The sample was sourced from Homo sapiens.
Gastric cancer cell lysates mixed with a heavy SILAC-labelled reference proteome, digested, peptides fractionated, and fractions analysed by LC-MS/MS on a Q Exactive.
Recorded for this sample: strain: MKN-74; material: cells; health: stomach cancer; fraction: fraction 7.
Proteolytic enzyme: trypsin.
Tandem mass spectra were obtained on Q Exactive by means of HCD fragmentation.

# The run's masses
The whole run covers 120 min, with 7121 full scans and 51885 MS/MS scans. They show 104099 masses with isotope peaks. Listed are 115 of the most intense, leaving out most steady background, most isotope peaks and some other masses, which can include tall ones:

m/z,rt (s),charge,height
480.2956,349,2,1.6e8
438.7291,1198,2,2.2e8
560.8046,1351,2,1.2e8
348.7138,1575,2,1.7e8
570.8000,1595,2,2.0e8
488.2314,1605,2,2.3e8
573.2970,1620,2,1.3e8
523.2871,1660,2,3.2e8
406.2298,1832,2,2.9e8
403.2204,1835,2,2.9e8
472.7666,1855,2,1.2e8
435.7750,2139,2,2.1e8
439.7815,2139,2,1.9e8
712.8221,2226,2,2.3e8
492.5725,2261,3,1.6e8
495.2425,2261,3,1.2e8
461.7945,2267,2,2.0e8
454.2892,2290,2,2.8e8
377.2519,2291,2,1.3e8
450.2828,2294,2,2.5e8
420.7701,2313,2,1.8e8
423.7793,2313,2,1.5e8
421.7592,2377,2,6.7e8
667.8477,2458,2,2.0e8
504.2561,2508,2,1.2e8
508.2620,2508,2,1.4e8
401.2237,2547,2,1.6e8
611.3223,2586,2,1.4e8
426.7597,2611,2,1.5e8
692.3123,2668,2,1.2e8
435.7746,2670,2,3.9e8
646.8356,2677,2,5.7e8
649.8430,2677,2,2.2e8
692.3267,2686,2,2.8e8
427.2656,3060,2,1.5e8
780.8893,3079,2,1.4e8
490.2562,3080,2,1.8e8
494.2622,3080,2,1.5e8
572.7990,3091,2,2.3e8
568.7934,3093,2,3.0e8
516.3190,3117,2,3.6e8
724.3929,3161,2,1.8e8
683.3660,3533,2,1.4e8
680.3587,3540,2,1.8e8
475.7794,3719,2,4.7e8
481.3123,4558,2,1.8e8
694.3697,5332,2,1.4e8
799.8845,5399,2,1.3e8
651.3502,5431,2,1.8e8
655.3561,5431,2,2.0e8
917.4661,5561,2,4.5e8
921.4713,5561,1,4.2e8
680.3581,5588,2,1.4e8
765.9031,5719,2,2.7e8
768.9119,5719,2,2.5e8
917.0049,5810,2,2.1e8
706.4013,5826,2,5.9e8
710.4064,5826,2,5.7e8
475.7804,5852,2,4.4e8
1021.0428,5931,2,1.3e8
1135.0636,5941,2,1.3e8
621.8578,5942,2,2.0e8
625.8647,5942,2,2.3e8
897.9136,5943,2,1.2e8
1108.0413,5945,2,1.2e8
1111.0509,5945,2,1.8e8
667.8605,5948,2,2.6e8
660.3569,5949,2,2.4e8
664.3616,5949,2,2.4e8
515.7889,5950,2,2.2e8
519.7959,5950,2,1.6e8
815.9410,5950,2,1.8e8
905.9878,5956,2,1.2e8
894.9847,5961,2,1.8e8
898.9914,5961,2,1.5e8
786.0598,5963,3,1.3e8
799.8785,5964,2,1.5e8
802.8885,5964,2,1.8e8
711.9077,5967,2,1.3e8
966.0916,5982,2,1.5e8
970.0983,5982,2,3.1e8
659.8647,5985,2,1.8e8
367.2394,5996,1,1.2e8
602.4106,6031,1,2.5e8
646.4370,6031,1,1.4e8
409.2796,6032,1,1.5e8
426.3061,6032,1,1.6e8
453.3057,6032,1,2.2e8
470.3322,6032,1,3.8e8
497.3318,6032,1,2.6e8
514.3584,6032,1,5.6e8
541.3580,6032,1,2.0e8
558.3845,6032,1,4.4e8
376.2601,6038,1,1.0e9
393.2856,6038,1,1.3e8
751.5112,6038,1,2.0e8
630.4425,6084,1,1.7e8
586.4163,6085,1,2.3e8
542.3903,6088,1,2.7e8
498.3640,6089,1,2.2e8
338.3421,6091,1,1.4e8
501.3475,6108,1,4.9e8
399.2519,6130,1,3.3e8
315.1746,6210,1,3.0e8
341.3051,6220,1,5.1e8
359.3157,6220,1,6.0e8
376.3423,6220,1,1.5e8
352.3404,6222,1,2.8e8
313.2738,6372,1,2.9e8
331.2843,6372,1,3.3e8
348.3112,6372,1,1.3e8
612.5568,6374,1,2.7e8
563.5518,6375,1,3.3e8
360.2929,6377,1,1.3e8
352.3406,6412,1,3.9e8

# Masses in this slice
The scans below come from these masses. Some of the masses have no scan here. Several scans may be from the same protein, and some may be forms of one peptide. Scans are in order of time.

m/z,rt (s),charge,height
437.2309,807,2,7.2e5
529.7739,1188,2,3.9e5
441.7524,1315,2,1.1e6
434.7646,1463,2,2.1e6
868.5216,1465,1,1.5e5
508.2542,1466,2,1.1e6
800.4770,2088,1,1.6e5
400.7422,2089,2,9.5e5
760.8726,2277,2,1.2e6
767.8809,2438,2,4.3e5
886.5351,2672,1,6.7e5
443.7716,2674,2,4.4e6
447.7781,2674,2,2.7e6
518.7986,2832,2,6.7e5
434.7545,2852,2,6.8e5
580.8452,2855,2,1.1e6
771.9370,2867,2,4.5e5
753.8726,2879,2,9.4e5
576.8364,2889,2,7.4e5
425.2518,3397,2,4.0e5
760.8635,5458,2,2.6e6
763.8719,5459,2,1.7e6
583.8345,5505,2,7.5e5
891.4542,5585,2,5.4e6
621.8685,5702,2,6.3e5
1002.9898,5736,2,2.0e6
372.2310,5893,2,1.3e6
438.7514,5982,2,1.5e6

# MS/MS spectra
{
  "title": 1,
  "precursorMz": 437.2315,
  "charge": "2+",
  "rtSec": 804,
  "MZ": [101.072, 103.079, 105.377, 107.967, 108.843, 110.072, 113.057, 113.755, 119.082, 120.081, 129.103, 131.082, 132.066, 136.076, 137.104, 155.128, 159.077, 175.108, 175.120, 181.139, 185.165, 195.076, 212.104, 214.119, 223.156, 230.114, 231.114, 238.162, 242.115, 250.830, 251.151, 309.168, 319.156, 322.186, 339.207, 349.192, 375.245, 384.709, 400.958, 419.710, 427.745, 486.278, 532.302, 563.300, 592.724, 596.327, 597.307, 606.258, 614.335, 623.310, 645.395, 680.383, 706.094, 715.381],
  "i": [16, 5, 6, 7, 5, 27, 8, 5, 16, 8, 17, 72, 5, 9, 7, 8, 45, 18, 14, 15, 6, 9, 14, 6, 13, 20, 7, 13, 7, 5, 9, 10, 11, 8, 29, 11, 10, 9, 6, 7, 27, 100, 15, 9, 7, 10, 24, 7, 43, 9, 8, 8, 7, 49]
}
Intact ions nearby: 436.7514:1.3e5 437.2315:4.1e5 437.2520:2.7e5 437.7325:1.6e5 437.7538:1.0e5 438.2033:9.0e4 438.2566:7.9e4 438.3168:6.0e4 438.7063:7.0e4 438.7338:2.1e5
Assignments: {"y_1 +R(+6)": 181.139, "y_2 +G": 238.162, "y_3 +T": 339.207, "y_4 +F": 486.278, "y_5 +Q": 614.335, "y_6 +T": 715.381, "b_2 +SA": 159.077, "y_3-NH3": 322.186, "y_5-H2O": 596.327, "y_5-NH3": 597.307, "y_6-H2O²⁺": 349.192, "y_7-H2O²⁺": 384.709, "b_3-H2O": 242.115, "a_2": 131.082, "int TQ-H2O": 212.104, "int TQ": 230.114, "imm Q": 101.072, "imm F": 120.081}
Suggested sequence: SATQFTGR(+6) (prob. 99%)

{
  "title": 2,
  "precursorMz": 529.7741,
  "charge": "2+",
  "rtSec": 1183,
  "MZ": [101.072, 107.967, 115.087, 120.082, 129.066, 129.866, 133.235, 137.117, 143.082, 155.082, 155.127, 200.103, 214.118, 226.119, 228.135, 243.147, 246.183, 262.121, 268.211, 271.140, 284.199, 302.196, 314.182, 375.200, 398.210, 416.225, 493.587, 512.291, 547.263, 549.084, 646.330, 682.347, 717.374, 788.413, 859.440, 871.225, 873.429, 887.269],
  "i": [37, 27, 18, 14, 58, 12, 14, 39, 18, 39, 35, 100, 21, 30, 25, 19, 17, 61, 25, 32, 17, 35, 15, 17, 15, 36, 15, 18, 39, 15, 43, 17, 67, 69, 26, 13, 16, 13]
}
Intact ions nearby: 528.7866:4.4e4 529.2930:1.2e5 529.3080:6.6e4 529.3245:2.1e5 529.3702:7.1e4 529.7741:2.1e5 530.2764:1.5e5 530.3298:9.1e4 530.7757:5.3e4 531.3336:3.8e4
Assignments: {"y_1 +K(+8)": 155.127, "y_4 +SSS": 416.225, "y_5 +M": 547.263, "y_6 +V": 646.330, "y_7 +A": 717.374, "y_8 +A": 788.413, "y_9 +A": 859.440, "b_2 +GA": 129.066, "b_3 +A": 200.103, "b_4 +A": 271.140, "b_7 +AAV": 512.291, "y_1-H2O": 137.117, "y_4-H2O": 398.210, "a_2": 101.072, "a_4": 243.147, "int AA-CO": 115.087, "int AA": 143.082, "int AAA": 214.118}
Suggested sequence: GAAAAAVMSSSK(+8) (prob. 99%)

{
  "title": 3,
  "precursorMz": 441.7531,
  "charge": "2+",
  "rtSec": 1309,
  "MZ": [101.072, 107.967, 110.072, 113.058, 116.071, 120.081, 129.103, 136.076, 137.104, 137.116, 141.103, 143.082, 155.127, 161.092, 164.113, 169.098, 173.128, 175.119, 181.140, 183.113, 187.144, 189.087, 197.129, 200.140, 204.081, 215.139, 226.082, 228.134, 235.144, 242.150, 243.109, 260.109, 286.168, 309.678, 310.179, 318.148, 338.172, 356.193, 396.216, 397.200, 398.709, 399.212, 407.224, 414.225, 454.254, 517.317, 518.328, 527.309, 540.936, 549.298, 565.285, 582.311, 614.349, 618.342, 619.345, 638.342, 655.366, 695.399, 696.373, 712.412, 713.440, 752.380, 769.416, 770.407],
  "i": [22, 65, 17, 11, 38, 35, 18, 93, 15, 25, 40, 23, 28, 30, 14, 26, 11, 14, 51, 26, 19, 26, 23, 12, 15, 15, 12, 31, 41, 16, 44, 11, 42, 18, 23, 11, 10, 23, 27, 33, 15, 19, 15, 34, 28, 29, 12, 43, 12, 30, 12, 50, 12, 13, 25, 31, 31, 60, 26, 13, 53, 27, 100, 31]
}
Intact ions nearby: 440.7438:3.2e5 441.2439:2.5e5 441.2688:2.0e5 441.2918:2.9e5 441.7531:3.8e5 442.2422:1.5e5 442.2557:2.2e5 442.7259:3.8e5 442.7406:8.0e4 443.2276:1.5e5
Assignments: {"y_1 +K(+8)": 155.127, "y_2 +M": 286.168, "y_3 +Q": 414.225, "y_4 +I": 527.309, "y_5 +Q": 655.366, "y_6 +N": 769.416, "b_2 +IN": 228.134, "b_3 +Q": 356.193, "y_1-H2O": 137.116, "y_3-H2O": 396.216, "y_3-NH3": 397.200, "y_5-NH3": 638.342, "y_6-NH3": 752.380, "a_2": 200.140, "imm Q": 101.072}
Suggested sequence: INQIQMK(+8) (prob. 99%)

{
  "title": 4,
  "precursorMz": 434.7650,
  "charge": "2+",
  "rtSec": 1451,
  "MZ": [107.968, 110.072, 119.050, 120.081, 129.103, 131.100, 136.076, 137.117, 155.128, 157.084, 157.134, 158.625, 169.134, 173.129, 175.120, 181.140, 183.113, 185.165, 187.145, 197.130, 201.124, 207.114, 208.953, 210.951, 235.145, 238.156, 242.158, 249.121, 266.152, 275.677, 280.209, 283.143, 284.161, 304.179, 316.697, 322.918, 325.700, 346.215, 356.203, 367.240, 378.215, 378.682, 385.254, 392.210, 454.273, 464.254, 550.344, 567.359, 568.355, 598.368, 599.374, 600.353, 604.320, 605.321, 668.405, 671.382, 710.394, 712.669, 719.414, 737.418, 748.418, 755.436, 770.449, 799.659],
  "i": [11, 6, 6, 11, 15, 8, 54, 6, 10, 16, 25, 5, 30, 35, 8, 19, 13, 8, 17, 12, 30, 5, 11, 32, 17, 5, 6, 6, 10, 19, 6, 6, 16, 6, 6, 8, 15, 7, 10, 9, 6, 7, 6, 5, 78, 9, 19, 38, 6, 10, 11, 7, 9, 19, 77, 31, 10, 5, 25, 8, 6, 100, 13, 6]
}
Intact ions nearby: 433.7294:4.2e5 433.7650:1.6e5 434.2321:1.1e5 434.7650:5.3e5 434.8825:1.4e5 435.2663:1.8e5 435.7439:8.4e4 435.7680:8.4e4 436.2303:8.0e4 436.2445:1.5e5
Assignments: {"y_1 +R(+6)": 181.140, "y_2 +V": 280.209, "y_3 +S": 367.240, "y_4 +S": 454.273, "y_5 +I": 567.359, "y_6 +T": 668.405, "y_7 +S": 755.436, "b_2 +IS": 201.124, "y_6-H2O²⁺": 325.700, "b_2-H2O": 183.113, "b_3-H2O": 284.161, "a_2": 173.129}
Suggested sequence: ISTISSVR(+6) (prob. 99%)

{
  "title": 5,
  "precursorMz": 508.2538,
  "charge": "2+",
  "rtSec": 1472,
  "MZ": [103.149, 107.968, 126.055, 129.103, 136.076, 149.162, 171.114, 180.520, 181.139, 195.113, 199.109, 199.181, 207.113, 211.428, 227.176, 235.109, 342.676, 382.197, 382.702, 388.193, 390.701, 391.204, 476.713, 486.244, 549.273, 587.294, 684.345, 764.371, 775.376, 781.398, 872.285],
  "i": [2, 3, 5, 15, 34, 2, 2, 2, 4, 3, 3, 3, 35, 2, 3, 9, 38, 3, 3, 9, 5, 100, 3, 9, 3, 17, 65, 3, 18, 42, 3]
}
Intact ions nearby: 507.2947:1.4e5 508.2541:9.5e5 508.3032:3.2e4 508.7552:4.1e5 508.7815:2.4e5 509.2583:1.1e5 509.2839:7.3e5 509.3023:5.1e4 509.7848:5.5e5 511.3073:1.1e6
Assignments: {"y_1 +R(+6)": 181.139, "y_4 +SMS": 486.244, "y_5 +T": 587.294, "y_6 +P": 684.345, "y_6²⁺": 342.676, "y_7 +P": 781.398, "y_7²⁺": 391.204, "b_2 +AY": 235.109, "y_7-NH3": 764.371, "y_7-H2O²⁺": 382.197, "a_2": 207.113, "int PT-CO": 171.114, "int PP": 195.113, "int PT": 199.109, "imm Y": 136.076}
Suggested sequence: AYPPTSMSR(+6) (prob. 99%)

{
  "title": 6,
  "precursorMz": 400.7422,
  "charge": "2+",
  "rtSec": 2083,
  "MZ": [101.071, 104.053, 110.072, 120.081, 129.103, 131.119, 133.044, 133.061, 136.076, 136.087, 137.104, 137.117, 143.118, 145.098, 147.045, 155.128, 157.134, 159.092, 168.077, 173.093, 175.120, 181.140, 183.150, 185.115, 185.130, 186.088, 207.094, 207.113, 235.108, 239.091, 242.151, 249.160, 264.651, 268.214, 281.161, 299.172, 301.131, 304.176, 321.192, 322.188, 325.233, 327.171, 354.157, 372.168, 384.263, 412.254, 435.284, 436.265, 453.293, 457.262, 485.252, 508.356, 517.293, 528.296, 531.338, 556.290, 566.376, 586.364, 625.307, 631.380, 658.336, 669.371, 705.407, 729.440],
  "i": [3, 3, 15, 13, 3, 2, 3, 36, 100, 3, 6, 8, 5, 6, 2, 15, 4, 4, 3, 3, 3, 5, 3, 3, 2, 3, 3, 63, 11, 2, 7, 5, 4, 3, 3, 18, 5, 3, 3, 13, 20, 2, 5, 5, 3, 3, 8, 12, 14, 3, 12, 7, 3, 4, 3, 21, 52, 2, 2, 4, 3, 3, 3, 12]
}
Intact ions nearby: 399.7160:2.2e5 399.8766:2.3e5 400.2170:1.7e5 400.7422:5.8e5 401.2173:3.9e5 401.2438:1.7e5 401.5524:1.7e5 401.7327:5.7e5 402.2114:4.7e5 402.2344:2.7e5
Assignments: {"y_1 +K(+8)": 155.128, "y_2 +L": 268.214, "y_3 +G": 325.233, "y_4 +Q": 453.293, "y_5 +I": 566.376, "y_6 +Y": 729.440, "b_2 +AY": 235.108, "y_1-H2O": 137.117, "y_4-H2O": 435.284, "y_4-NH3": 436.265, "a_2": 207.113, "int QG": 186.088, "int IQ": 242.151, "int IQG": 299.172, "int IQGL": 412.254, "imm Q": 101.071, "imm Y": 136.076}
Suggested sequence: AYIQGLK(+8) (prob. 99%)

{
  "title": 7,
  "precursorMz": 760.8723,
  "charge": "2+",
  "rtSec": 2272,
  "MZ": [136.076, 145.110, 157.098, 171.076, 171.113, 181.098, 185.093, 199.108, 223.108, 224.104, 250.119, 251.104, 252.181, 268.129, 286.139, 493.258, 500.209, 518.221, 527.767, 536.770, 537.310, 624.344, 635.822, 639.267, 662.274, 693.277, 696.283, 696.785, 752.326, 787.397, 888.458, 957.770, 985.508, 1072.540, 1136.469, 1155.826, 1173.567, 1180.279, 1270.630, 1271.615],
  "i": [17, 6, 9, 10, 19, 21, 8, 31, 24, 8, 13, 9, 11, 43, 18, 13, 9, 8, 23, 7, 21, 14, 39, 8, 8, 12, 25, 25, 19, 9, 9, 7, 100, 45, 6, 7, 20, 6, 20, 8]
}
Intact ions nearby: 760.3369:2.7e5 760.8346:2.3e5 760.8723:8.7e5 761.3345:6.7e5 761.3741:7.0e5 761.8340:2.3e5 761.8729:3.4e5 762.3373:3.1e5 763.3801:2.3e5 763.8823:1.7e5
Assignments: {"y_2 +PK(+8)": 252.181, "y_5 +PTS": 537.310, "y_6 +S": 624.344, "y_7 +Y": 787.397, "y_8 +T": 888.458, "y_9 +P": 985.508, "y_9²⁺": 493.258, "y_10 +S": 1072.540, "y_10²⁺": 536.770, "y_11 +T": 1173.567, "y_12 +P": 1270.630, "y_12²⁺": 635.822, "b_2 +YS": 251.104, "y_10-H2O²⁺": 527.767, "b_5-H2O": 518.221, "a_2": 223.108, "int SP-CO": 157.098, "int PT-CO": 171.113, "int PT-H2O": 181.098, "int SP": 185.093, "int PT": 199.108, "int SPT-H2O": 268.129, "int SPT": 286.139, "imm Y": 136.076}
Suggested sequence: YSPTSPTYSPTSPK(+8) (prob. 99%)

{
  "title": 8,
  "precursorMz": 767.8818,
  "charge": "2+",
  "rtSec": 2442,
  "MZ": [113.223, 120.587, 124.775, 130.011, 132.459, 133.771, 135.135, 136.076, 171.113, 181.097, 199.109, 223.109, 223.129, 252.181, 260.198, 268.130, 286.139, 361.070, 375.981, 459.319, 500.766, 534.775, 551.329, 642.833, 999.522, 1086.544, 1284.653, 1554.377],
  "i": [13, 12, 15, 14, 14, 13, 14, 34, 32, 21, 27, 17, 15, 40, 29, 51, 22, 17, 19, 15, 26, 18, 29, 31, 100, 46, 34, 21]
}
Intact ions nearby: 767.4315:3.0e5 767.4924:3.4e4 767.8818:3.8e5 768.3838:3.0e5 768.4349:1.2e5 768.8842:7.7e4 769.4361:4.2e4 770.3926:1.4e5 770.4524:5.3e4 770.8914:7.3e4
Assignments: {"y_2 +PK(+8)": 252.181, "y_5 +PTT": 551.329, "y_9": 999.522, "y_10 +S": 1086.544, "y_12 +PT": 1284.653, "y_12²⁺": 642.833, "y_10-H2O²⁺": 534.775, "a_2": 223.109, "int PT-CO": 171.113, "int PT-H2O": 181.097, "int PT": 199.109, "int SPT-H2O": 268.130, "int SPT": 286.139, "imm Y": 136.076}
Suggested sequence: YSPTSPTYSPTTPK(+8) (prob. 90%)

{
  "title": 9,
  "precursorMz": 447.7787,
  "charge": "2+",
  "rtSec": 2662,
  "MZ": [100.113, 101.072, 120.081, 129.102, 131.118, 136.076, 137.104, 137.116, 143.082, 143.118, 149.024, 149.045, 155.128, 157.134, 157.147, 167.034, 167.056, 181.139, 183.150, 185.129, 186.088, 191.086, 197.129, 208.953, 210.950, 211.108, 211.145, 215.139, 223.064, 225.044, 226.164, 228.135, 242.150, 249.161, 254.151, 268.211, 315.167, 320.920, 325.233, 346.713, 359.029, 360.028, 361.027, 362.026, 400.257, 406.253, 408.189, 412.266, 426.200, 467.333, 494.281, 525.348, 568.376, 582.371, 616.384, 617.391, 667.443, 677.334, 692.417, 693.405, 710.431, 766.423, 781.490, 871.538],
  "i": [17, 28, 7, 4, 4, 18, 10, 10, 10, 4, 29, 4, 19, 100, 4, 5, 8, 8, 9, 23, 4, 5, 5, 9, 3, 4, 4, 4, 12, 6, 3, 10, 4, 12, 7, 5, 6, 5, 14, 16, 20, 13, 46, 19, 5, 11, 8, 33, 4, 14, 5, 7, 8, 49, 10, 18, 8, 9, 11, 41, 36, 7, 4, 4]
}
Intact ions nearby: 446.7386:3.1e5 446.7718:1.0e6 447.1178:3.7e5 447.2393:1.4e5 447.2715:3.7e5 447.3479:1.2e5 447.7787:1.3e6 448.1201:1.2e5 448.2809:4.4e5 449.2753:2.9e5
Assignments: {"y_1 +K(+8)": 155.128, "y_2 +L": 268.211, "y_3 +G": 325.233, "y_4 +S": 412.266, "y_5 +I": 525.348, "y_6 +G": 582.371, "y_7 +Q": 710.431, "b_2 +AL": 185.129, "y_1-H2O": 137.116, "y_7-H2O": 692.417, "y_7-NH3": 693.405, "y_7-H2O²⁺": 346.713, "a_2": 157.134, "int QG": 186.088, "int LQ": 242.150, "int GISG": 315.167, "imm Q": 101.072}
Suggested sequence: ALQGISGLK(+8) (prob. 99%)

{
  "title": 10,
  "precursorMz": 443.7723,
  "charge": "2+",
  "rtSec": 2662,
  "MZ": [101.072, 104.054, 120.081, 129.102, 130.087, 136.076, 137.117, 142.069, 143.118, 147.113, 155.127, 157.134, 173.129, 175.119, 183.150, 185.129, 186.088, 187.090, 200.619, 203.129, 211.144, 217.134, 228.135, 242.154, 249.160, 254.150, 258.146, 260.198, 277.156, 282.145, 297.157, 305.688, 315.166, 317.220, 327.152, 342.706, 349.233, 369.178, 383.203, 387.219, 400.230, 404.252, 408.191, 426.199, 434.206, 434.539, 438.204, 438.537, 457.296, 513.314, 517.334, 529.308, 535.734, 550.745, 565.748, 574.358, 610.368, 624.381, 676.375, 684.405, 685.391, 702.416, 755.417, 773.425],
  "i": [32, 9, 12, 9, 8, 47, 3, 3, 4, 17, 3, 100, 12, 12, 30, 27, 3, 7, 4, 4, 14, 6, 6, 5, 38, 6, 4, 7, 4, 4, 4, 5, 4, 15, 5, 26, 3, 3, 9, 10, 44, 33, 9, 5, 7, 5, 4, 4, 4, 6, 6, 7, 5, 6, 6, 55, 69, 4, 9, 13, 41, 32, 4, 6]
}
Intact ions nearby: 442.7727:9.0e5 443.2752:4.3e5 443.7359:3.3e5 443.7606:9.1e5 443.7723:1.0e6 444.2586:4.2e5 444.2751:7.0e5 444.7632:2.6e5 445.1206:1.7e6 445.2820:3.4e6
Against scan 9, this peptide measures about 8.01 Da lighter. Shared peaks include that scan's b_2. Shifted by that mass: scan 9's y_1 to 147.113, y_2 to 260.198, y_3 to 317.220, y_4 to 404.252, y_5 to 517.334.
Assignments: {"y_1 +K": 147.113, "y_2 +L": 260.198, "y_3 +G": 317.220, "y_4 +S": 404.252, "y_5 +I": 517.334, "y_6 +G": 574.358, "y_7 +Q": 702.416, "b_2 +AL": 185.129, "y_1-H2O": 129.102, "y_1-NH3": 130.087, "y_7-H2O": 684.405, "y_7-NH3": 685.391, "y_7-H2O²⁺": 342.706, "a_2": 157.134, "int QG": 186.088, "int GIS": 258.146, "int GISG": 315.166, "imm Q": 101.072}
Suggested sequence: ALQGISGLK (prob. 99%)

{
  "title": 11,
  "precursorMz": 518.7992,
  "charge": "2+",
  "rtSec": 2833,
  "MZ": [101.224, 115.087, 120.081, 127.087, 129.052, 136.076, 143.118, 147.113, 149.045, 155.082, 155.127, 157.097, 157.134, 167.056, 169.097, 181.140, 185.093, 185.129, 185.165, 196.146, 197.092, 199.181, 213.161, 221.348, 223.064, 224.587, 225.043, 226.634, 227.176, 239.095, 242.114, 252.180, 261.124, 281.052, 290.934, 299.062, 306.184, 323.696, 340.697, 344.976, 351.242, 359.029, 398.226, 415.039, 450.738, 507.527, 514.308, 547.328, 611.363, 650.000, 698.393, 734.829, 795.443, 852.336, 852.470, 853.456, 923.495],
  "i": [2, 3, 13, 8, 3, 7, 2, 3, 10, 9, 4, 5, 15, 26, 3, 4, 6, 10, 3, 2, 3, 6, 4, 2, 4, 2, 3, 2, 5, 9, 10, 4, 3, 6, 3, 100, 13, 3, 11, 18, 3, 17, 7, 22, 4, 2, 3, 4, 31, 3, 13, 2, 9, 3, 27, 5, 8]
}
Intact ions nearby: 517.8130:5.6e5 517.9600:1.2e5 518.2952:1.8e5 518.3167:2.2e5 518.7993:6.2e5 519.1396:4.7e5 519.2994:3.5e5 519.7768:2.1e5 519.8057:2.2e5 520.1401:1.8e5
Assignments: {"y_1 +R(+6)": 181.140, "y_3 +LG": 351.242, "y_4 +Y": 514.308, "y_5 +P": 611.363, "y_5²⁺": 306.184, "y_6 +S": 698.393, "y_7 +P": 795.443, "y_7²⁺": 398.226, "y_8 +G": 852.470, "y_9 +A": 923.495, "b_2 +LA": 185.129, "y_6-H2O²⁺": 340.697, "a_2": 157.134, "int GPS": 242.114, "imm Y": 136.076}
Suggested sequence: LAGPSPYLGR(+6) (prob. 99%)

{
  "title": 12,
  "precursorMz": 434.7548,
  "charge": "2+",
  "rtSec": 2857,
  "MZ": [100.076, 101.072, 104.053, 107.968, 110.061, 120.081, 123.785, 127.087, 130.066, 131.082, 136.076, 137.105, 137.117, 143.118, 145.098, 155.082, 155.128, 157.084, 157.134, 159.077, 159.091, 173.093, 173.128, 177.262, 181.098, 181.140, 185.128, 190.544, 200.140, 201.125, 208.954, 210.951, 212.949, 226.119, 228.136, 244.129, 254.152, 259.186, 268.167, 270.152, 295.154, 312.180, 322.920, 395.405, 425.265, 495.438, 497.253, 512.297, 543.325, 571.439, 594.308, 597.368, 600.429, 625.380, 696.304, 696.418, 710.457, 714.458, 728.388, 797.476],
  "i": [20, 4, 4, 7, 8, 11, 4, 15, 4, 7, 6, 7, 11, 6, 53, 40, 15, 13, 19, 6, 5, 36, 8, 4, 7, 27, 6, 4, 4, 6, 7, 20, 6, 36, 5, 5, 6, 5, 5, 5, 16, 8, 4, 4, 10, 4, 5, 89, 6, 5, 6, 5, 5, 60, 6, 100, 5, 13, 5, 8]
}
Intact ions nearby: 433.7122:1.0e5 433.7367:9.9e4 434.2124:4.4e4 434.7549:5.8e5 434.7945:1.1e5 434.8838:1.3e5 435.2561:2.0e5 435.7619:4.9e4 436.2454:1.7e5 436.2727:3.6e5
Assignments: {"y_1 +R(+6)": 181.140, "y_2 +M": 312.180, "y_3 +L": 425.265, "y_4 +S": 512.297, "y_5 +I": 625.380, "y_6 +A": 696.418, "b_2 +AT": 173.093, "b_3 +A": 244.129, "y_2-NH3": 295.154, "b_2-H2O": 155.082, "b_3-H2O": 226.119, "a_2": 145.098, "int AI-CO": 157.134, "int IS-CO": 173.128, "int AI": 185.128, "int IS": 201.125, "imm M": 104.053}
Suggested sequence: ATAISLMR(+6) (prob. 99%)

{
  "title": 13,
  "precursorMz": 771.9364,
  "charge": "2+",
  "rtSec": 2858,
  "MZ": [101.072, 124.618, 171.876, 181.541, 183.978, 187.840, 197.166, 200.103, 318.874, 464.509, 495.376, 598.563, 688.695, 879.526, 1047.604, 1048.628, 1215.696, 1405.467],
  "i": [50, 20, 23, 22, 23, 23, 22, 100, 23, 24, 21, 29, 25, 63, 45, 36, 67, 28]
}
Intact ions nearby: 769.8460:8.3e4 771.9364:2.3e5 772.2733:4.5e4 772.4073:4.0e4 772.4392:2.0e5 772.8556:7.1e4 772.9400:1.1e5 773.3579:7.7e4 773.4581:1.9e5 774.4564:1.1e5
Assignments: {"y_9": 879.526, "y_11 +PA": 1047.604, "y_13 +PA": 1215.696, "b_2 +AQ": 200.103, "imm Q": 101.072}
Suggested sequence: AQQPAPAPAPLGTPVK (prob. 90%)

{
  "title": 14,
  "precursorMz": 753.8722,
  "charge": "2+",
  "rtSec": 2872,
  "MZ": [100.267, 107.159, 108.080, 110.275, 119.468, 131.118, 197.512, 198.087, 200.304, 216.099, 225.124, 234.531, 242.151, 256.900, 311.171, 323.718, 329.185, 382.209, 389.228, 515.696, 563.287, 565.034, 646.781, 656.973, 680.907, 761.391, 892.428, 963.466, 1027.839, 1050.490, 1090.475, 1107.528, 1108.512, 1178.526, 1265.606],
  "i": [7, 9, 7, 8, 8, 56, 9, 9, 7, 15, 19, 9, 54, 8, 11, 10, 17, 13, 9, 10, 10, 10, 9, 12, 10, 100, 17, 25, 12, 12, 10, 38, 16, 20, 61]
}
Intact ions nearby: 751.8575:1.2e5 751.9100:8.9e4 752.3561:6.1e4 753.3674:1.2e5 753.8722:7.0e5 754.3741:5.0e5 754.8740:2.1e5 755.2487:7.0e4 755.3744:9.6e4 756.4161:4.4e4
Assignments: {"y_3 +SFK(+8)": 389.228, "y_5 +SS": 563.287, "y_7 +PT": 761.391, "y_8 +M": 892.428, "y_9 +A": 963.466, "y_10 +S": 1050.490, "y_11 +G": 1107.528, "y_13 +SA": 1265.606, "b_2 +LQ": 242.151, "b_3 +S": 329.185, "y_11-NH3": 1090.475, "b_2-NH3": 225.124, "b_3-H2O": 311.171, "b_4-H2O": 382.209, "int QS-H2O": 198.087, "int QS": 216.099}
Suggested sequence: LQSAGSAMPTSSSFK(+8) (prob. 99%)

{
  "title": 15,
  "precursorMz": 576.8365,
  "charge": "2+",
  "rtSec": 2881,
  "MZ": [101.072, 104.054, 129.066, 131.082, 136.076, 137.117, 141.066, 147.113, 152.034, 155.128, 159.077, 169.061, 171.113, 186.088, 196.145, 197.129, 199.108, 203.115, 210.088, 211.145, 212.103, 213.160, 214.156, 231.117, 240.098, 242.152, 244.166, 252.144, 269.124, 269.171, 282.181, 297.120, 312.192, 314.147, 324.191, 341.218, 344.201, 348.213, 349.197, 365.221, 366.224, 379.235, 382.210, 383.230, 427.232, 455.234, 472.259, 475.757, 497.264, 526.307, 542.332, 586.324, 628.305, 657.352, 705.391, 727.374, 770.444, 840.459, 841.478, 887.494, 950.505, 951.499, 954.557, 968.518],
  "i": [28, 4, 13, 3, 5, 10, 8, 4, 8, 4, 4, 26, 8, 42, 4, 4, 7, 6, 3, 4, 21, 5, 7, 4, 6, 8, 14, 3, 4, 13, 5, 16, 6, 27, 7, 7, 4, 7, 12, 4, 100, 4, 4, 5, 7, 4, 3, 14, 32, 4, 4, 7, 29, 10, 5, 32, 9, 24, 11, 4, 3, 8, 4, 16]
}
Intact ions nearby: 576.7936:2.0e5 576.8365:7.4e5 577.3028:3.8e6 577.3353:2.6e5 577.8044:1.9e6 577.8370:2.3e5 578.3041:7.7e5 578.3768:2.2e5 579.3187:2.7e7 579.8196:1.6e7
Assignments: {"y_1 +K": 147.113, "y_2 +P": 244.166, "y_6": 586.324, "y_7 +A": 657.352, "y_8 +L": 770.444, "y_9 +A": 841.478, "y_10 +L": 954.557, "y_11²⁺ +P": 526.307, "b_2 +TP": 199.108, "b_3 +L": 312.192, "b_4 +A": 383.230, "b_4-H2O": 365.221, "a_2": 171.113}
Suggested sequence: TPLALAGSPTPK (prob. 85%)

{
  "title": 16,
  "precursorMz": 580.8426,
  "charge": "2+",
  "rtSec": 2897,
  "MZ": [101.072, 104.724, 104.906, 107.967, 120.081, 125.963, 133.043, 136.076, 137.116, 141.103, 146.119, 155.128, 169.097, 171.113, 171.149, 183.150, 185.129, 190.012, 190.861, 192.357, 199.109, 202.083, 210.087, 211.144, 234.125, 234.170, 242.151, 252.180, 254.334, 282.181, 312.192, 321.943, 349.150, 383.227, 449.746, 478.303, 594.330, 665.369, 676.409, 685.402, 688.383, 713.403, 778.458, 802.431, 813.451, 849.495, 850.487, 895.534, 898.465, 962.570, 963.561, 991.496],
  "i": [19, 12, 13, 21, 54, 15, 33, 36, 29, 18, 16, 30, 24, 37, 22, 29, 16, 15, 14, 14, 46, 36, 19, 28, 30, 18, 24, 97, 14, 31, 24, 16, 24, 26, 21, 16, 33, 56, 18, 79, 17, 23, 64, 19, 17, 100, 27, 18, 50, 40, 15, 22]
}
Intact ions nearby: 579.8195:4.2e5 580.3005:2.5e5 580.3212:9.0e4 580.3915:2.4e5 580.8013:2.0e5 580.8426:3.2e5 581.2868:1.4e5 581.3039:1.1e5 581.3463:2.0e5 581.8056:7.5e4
Against scan 15, the neutral mass is about 8.01 Da heavier. Shared peaks include that scan's b_2, b_3 and b_4. Moved by the same mass: that scan's y_1 to 155.128, y_2 to 252.180, y_6 to 594.330, y_7 to 665.369, y_8 to 778.458.
Assignments: {"y_1 +K(+8)": 155.128, "y_2 +P": 252.180, "y_6": 594.330, "y_7 +A": 665.369, "y_8 +L": 778.458, "y_9 +A": 849.495, "y_10 +L": 962.570, "b_2 +TP": 199.109, "b_3 +L": 312.192, "b_4 +A": 383.227, "y_1-H2O": 137.116, "y_2-H2O": 234.170, "b_5-H2O": 478.303, "a_2": 171.113, "int LAG": 242.151, "int PLA": 282.181}
Suggested sequence: TPLALAGSPTPK(+8) (prob. 99%)

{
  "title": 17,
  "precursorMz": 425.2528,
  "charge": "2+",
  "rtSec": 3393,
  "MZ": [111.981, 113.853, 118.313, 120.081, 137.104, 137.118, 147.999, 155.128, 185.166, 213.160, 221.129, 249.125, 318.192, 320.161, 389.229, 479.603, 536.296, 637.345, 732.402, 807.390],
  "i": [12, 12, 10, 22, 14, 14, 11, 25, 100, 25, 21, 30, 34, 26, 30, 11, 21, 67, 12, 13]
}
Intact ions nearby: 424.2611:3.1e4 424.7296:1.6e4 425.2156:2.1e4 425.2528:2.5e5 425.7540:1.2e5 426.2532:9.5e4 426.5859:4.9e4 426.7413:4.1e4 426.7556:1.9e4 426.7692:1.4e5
Assignments: {"y_1 +K(+8)": 155.128, "y_2 +Y": 318.192, "y_3 +A": 389.229, "y_4 +F": 536.296, "y_5 +T": 637.345, "b_2 +VL": 213.160, "y_1-H2O": 137.118, "a_2": 185.166, "int TF-CO": 221.129, "int TF": 249.125, "int TFA": 320.161, "imm F": 120.081}
Suggested sequence: VLTFAYK(+8) (prob. 99%)

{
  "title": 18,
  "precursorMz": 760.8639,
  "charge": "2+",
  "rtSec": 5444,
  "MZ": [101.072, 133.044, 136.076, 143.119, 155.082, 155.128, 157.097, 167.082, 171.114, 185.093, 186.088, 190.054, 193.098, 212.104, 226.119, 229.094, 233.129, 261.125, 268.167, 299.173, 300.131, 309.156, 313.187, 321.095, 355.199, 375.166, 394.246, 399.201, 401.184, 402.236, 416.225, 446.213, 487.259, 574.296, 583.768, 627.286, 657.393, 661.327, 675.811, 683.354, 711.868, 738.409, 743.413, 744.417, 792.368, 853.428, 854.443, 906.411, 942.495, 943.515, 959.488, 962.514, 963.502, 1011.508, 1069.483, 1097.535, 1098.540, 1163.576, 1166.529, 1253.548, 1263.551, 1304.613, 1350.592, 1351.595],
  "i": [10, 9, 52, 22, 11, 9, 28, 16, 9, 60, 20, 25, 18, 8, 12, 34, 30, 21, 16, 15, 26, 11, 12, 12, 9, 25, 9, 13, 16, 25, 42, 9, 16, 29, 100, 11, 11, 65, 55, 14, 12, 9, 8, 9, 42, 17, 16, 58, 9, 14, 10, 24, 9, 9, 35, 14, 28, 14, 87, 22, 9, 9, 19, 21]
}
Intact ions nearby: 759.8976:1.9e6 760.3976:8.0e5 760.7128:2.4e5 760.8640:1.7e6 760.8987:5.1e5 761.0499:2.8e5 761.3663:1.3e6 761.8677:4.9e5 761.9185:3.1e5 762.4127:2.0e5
Assignments: {"y_4": 416.225, "y_5 +A": 487.259, "y_6 +S": 574.296, "y_7 +S": 661.327, "y_8 +M": 792.368, "y_9 +N": 906.411, "y_10 +Y": 1069.483, "y_11 +P": 1166.529, "y_11²⁺": 583.768, "y_12²⁺ +S": 627.286, "y_13²⁺ +P": 675.811, "b_2 +GL": 171.114, "b_3 +P": 268.167, "b_4 +S": 355.199, "y_4-NH3": 399.201, "a_2": 143.119, "int PG": 155.082, "int PS-CO": 157.097, "int PS-H2O": 167.082, "int PS": 185.093, "int APG": 226.119, "int PY-CO": 233.129, "int PY": 261.125, "int PYN": 375.166, "imm Y": 136.076}
Suggested sequence: GLPSPYNMSSAPGSR (prob. 99%)

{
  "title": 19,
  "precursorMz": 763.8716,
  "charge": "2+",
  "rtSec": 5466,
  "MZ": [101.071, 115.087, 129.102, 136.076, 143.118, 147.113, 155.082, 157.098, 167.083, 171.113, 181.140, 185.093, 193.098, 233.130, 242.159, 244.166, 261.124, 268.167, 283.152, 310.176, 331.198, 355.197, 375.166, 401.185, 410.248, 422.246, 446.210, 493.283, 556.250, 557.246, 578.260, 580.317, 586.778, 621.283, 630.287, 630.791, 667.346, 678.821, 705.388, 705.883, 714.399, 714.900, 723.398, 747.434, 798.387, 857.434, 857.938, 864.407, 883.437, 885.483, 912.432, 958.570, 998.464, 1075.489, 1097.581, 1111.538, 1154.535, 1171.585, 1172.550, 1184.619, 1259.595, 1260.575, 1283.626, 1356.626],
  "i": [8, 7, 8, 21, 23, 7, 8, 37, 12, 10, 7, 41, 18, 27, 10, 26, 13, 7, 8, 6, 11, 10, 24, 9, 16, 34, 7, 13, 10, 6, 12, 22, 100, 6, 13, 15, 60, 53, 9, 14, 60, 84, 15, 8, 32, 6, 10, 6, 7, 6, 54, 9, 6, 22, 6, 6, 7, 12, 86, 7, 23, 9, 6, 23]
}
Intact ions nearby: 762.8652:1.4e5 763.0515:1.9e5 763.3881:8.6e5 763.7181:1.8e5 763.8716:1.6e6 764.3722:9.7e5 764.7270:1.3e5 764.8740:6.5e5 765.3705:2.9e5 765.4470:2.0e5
Compared with scan 18, this peptide measures about 6.02 Da heavier. The peaks in common include that scan's b_2, b_3 and b_4. Moved by the same mass: that scan's y_4 to 422.246, y_5 to 493.283, y_6 to 580.317, y_7 to 667.346, y_8 to 798.387.
Assignments: {"y_1 +R(+6)": 181.140, "y_4 +PGS": 422.246, "y_5 +A": 493.283, "y_6 +S": 580.317, "y_7 +S": 667.346, "y_8 +M": 798.387, "y_9 +N": 912.432, "y_10 +Y": 1075.489, "y_11 +P": 1172.550, "y_11²⁺": 586.778, "y_12²⁺ +S": 630.287, "y_13 +P": 1356.626, "y_13²⁺": 678.821, "b_2 +GL": 171.113, "b_3 +P": 268.167, "b_4 +S": 355.197, "y_11-H2O": 1154.535, "y_11-NH3²⁺": 578.260, "y_12-H2O²⁺": 621.283, "a_2": 143.118, "int PG": 155.082, "int PS-CO": 157.098, "int PS-H2O": 167.083, "int PS": 185.093, "int PY-CO": 233.130, "int PY": 261.124, "int PYN": 375.166, "imm Y": 136.076, "y_12²⁺+i": 630.791}
Suggested sequence: GLPSPYNMSSAPGSR(+6) (prob. 99%)

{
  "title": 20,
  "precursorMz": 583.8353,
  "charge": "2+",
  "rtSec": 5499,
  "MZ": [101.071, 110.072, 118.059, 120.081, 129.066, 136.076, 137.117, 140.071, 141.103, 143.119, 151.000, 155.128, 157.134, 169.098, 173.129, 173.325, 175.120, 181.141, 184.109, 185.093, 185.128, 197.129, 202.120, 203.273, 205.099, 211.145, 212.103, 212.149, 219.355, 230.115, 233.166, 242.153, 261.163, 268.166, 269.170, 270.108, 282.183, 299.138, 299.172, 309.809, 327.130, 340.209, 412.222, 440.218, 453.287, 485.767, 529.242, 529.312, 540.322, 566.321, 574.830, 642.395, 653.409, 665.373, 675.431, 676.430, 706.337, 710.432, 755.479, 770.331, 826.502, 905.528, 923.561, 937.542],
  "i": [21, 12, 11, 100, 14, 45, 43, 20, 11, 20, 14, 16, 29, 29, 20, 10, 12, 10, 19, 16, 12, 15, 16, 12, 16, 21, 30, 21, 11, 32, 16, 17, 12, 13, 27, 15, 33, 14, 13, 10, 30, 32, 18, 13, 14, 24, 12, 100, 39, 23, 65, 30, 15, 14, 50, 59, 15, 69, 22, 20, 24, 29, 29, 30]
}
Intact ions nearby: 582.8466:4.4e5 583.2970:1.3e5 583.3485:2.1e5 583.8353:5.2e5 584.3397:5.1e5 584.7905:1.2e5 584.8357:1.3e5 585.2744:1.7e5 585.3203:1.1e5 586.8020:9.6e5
Assignments: {"y_1 +K(+8)": 155.128, "y_2 +G": 212.149, "y_3 +G": 269.170, "y_4 +A": 340.209, "y_5 +I": 453.287, "y_6 +S": 540.322, "y_7 +I": 653.409, "y_8 +G": 710.432, "b_2 +QT": 230.115, "y_1-H2O": 137.117, "b_2-H2O": 212.103, "b_3-NH3": 270.108, "b_4-NH3": 327.130, "b_5-NH3": 440.218, "a_1": 101.071, "a_2": 202.120, "p-H2O²⁺": 574.830, "int IAG": 242.153, "int IAGG": 299.172}
Suggested sequence: QTGGLGISIAGGK(+8) (prob. 99%)

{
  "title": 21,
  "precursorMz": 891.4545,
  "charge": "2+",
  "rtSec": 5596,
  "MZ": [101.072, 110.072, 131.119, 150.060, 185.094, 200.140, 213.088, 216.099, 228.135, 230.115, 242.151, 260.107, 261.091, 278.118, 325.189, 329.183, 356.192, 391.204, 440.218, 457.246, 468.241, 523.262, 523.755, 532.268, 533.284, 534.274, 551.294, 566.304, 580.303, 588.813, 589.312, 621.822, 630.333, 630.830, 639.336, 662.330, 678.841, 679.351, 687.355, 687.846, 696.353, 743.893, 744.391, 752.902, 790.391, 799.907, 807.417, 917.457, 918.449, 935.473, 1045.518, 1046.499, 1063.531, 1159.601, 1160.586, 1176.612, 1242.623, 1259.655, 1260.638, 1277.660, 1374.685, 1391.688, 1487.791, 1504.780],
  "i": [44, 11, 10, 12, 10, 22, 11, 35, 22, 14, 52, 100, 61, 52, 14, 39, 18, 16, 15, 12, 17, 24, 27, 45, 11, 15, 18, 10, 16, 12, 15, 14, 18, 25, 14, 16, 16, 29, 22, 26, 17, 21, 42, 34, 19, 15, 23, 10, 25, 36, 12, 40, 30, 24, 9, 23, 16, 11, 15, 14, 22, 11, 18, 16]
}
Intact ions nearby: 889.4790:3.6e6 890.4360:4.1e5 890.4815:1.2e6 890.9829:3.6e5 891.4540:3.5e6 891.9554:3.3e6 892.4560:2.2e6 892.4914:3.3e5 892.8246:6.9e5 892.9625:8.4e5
Assignments: {"y_1 +M": 150.060, "y_2 +Q": 278.118, "y_3 +L": 391.204, "b_2 +QT": 230.115, "b_5 +IAH": 551.294, "b_6 +Q": 679.351, "b_7 +Q": 807.417, "b_8 +Q": 935.473, "b_8²⁺": 468.241, "b_9 +Q": 1063.531, "b_9²⁺": 532.268, "b_10 +L": 1176.612, "b_10²⁺": 588.813, "b_11 +T": 1277.660, "b_11²⁺": 639.336, "b_12 +N": 1391.688, "b_12²⁺": 696.353, "b_13 +L": 1504.780, "b_13²⁺": 752.902, "y_2-H2O": 260.107, "y_2-NH3": 261.091, "b_2-NH3": 213.088, "b_3-H2O": 325.189, "b_5-H2O": 533.284, "b_5-NH3": 534.274, "b_6-NH3": 662.330, "b_7-NH3": 790.391, "b_8-H2O": 917.457, "b_8-NH3": 918.449, "b_9-H2O": 1045.518, "b_9-NH3": 1046.499, "b_9-H2O²⁺": 523.262, "b_9-NH3²⁺": 523.755, "b_10-NH3": 1159.601, "b_10-NH3²⁺": 580.303, "b_11-H2O": 1259.655, "b_11-NH3": 1260.638, "b_11-H2O²⁺": 630.333, "b_11-NH3²⁺": 630.830, "b_12-NH3": 1374.685, "b_12-H2O²⁺": 687.355, "b_12-NH3²⁺": 687.846, "b_13-H2O²⁺": 743.893, "b_13-NH3²⁺": 744.391, "a_1": 101.072, "int NL-CO": 200.140, "int TN": 216.099, "int NL": 228.135, "int QL": 242.151, "int LTN": 329.183, "int NLQ": 356.192, "imm H": 110.072, "b_10²⁺+i": 589.312}
Suggested sequence: QTIAHQQQQLTNLQM (prob. 99%)

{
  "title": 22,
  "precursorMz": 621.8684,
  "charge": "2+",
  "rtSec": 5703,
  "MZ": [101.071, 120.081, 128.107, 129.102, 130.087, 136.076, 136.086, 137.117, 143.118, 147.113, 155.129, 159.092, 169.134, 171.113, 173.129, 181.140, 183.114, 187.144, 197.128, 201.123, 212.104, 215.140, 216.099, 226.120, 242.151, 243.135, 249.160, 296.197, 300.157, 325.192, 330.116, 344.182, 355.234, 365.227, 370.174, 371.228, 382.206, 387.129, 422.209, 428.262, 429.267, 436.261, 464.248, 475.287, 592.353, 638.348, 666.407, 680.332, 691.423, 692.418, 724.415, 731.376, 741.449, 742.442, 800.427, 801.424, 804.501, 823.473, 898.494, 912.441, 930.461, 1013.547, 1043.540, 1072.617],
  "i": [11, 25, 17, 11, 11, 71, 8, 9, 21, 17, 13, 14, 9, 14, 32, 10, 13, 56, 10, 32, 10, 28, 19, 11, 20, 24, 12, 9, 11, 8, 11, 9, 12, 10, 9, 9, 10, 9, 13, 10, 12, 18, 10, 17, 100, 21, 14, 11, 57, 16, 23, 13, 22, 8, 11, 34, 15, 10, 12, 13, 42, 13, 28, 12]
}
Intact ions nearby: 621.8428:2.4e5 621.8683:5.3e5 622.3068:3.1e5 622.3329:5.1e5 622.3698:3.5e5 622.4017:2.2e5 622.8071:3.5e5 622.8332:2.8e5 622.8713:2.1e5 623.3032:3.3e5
Assignments: {"y_1 +R(+6)": 181.140, "y_3 +PS": 365.227, "y_4 +A": 436.261, "y_6 +GV": 592.353, "y_7 +V": 691.423, "y_8 +L": 804.501, "y_11 +GPN": 1072.617, "b_2 +GL": 171.113, "b_4 +GP": 325.192, "b_5-NH3": 422.209, "a_2": 143.118}
Suggested sequence: GLGPNLVGVAPSR(+6) (prob. 99%)

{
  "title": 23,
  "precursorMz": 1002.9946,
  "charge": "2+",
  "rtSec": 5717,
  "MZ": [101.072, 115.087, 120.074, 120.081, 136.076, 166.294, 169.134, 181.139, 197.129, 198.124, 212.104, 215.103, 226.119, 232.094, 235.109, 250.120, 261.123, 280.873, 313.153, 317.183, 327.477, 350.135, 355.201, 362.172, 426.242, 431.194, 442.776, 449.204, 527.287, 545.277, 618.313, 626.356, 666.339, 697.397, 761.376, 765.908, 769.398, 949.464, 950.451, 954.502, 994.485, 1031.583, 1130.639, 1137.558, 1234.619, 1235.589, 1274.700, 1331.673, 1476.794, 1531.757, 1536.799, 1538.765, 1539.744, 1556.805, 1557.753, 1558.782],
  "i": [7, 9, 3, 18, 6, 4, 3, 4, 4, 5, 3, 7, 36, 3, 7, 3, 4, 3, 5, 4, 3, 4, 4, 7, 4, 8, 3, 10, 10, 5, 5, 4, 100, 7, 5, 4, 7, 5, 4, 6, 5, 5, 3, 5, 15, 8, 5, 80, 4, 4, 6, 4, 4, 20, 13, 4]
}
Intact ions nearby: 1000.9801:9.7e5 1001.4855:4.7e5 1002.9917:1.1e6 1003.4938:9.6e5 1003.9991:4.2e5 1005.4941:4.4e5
Assignments: {"y_1 +R(+6)": 181.139, "y_3 +SS": 355.201, "y_4 +A": 426.242, "y_5 +T": 527.287, "y_6 +V": 626.356, "y_7 +A": 697.397, "y_10 +YNY": 1137.558, "y_11 +P": 1234.619, "y_12 +P": 1331.673, "y_12²⁺": 666.339, "b_2 +VD": 215.103, "b_3 +F": 362.172, "b_4 +S": 449.204, "y_14-H2O": 1538.765, "y_14-NH3": 1539.744, "b_4-H2O": 431.194, "p-NH3²⁺": 994.485, "int PQ-CO": 198.124, "int PQ": 226.119, "int FS": 235.109, "int PY": 261.123, "int SPQ": 313.153, "int DFS": 350.135, "imm Q": 101.072, "imm F": 120.081, "imm Y": 136.076}
Suggested sequence: VDFSPQPPYNYAVTASSR(+6) (prob. 99%)

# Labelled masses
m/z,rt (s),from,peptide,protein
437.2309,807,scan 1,SATQFTGR(+6),NAXE
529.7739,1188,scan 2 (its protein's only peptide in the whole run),GAAAAAVMSSSK(+8),SAP130 (rests on one peptide)
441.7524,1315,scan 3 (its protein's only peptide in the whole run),INQIQMK(+8),CUL4A (or a close relative) (rests on one peptide)
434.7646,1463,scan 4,ISTISSVR(+6),DSP
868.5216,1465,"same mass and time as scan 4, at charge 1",ISTISSVR(+6),DSP
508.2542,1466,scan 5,AYPPTSMSR(+6),NAXE
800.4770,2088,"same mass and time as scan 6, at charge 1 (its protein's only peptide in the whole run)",AYIQGLK(+8),RETSAT (rests on one peptide)
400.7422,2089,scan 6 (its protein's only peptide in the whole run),AYIQGLK(+8),RETSAT (rests on one peptide)
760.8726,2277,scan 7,YSPTSPTYSPTSPK(+8),POLR2A
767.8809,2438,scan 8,YSPTSPTYSPTTPK(+8),POLR2A
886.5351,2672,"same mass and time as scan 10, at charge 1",ALQGISGLK,SPTLC1
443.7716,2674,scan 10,ALQGISGLK,SPTLC1
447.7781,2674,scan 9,ALQGISGLK(+8),SPTLC1
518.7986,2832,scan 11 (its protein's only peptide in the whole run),LAGPSPYLGR(+6),EEPD1 (rests on one peptide)
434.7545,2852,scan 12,ATAISLMR(+6),SUPT5H
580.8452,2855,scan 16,TPLALAGSPTPK(+8),WIZ
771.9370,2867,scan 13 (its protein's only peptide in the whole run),AQQPAPAPAPLGTPVK,MRTFA (rests on one peptide)
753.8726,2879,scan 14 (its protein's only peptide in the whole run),LQSAGSAMPTSSSFK(+8),CEP170 (rests on one peptide)
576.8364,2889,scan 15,TPLALAGSPTPK,WIZ
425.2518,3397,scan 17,VLTFAYK(+8),TPP2
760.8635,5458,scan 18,GLPSPYNMSSAPGSR,DSP
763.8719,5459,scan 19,GLPSPYNMSSAPGSR(+6),DSP
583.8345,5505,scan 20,QTGGLGISIAGGK(+8),SCRIB
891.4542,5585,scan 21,QTIAHQQQQLTNLQM,PUF60
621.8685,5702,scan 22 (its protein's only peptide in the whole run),GLGPNLVGVAPSR(+6),SLC25A33 (or a close relative) (rests on one peptide)
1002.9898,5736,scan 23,VDFSPQPPYNYAVTASSR(+6),UTP15
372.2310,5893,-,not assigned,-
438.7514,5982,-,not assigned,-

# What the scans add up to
- Scans 1 and 5: 2 peptides of NAD(P)H-hydrate epimerase (NAXE, Q8NCW5). These scans cover residues 98-106 and 247-254 of its 288 residues.
- Scans 4, 18 and 19: 2 peptides of Desmoplakin (DSP, P15924). These scans cover residues 2593-2600 and 2812-2826 of its 2871 residues.
- Scans 7 and 8: 2 peptides of DNA-directed RNA polymerase II subunit RPB1 (POLR2A, P24928). These scans cover residues 1874-1887 and 1909-1922 of its 1970 residues.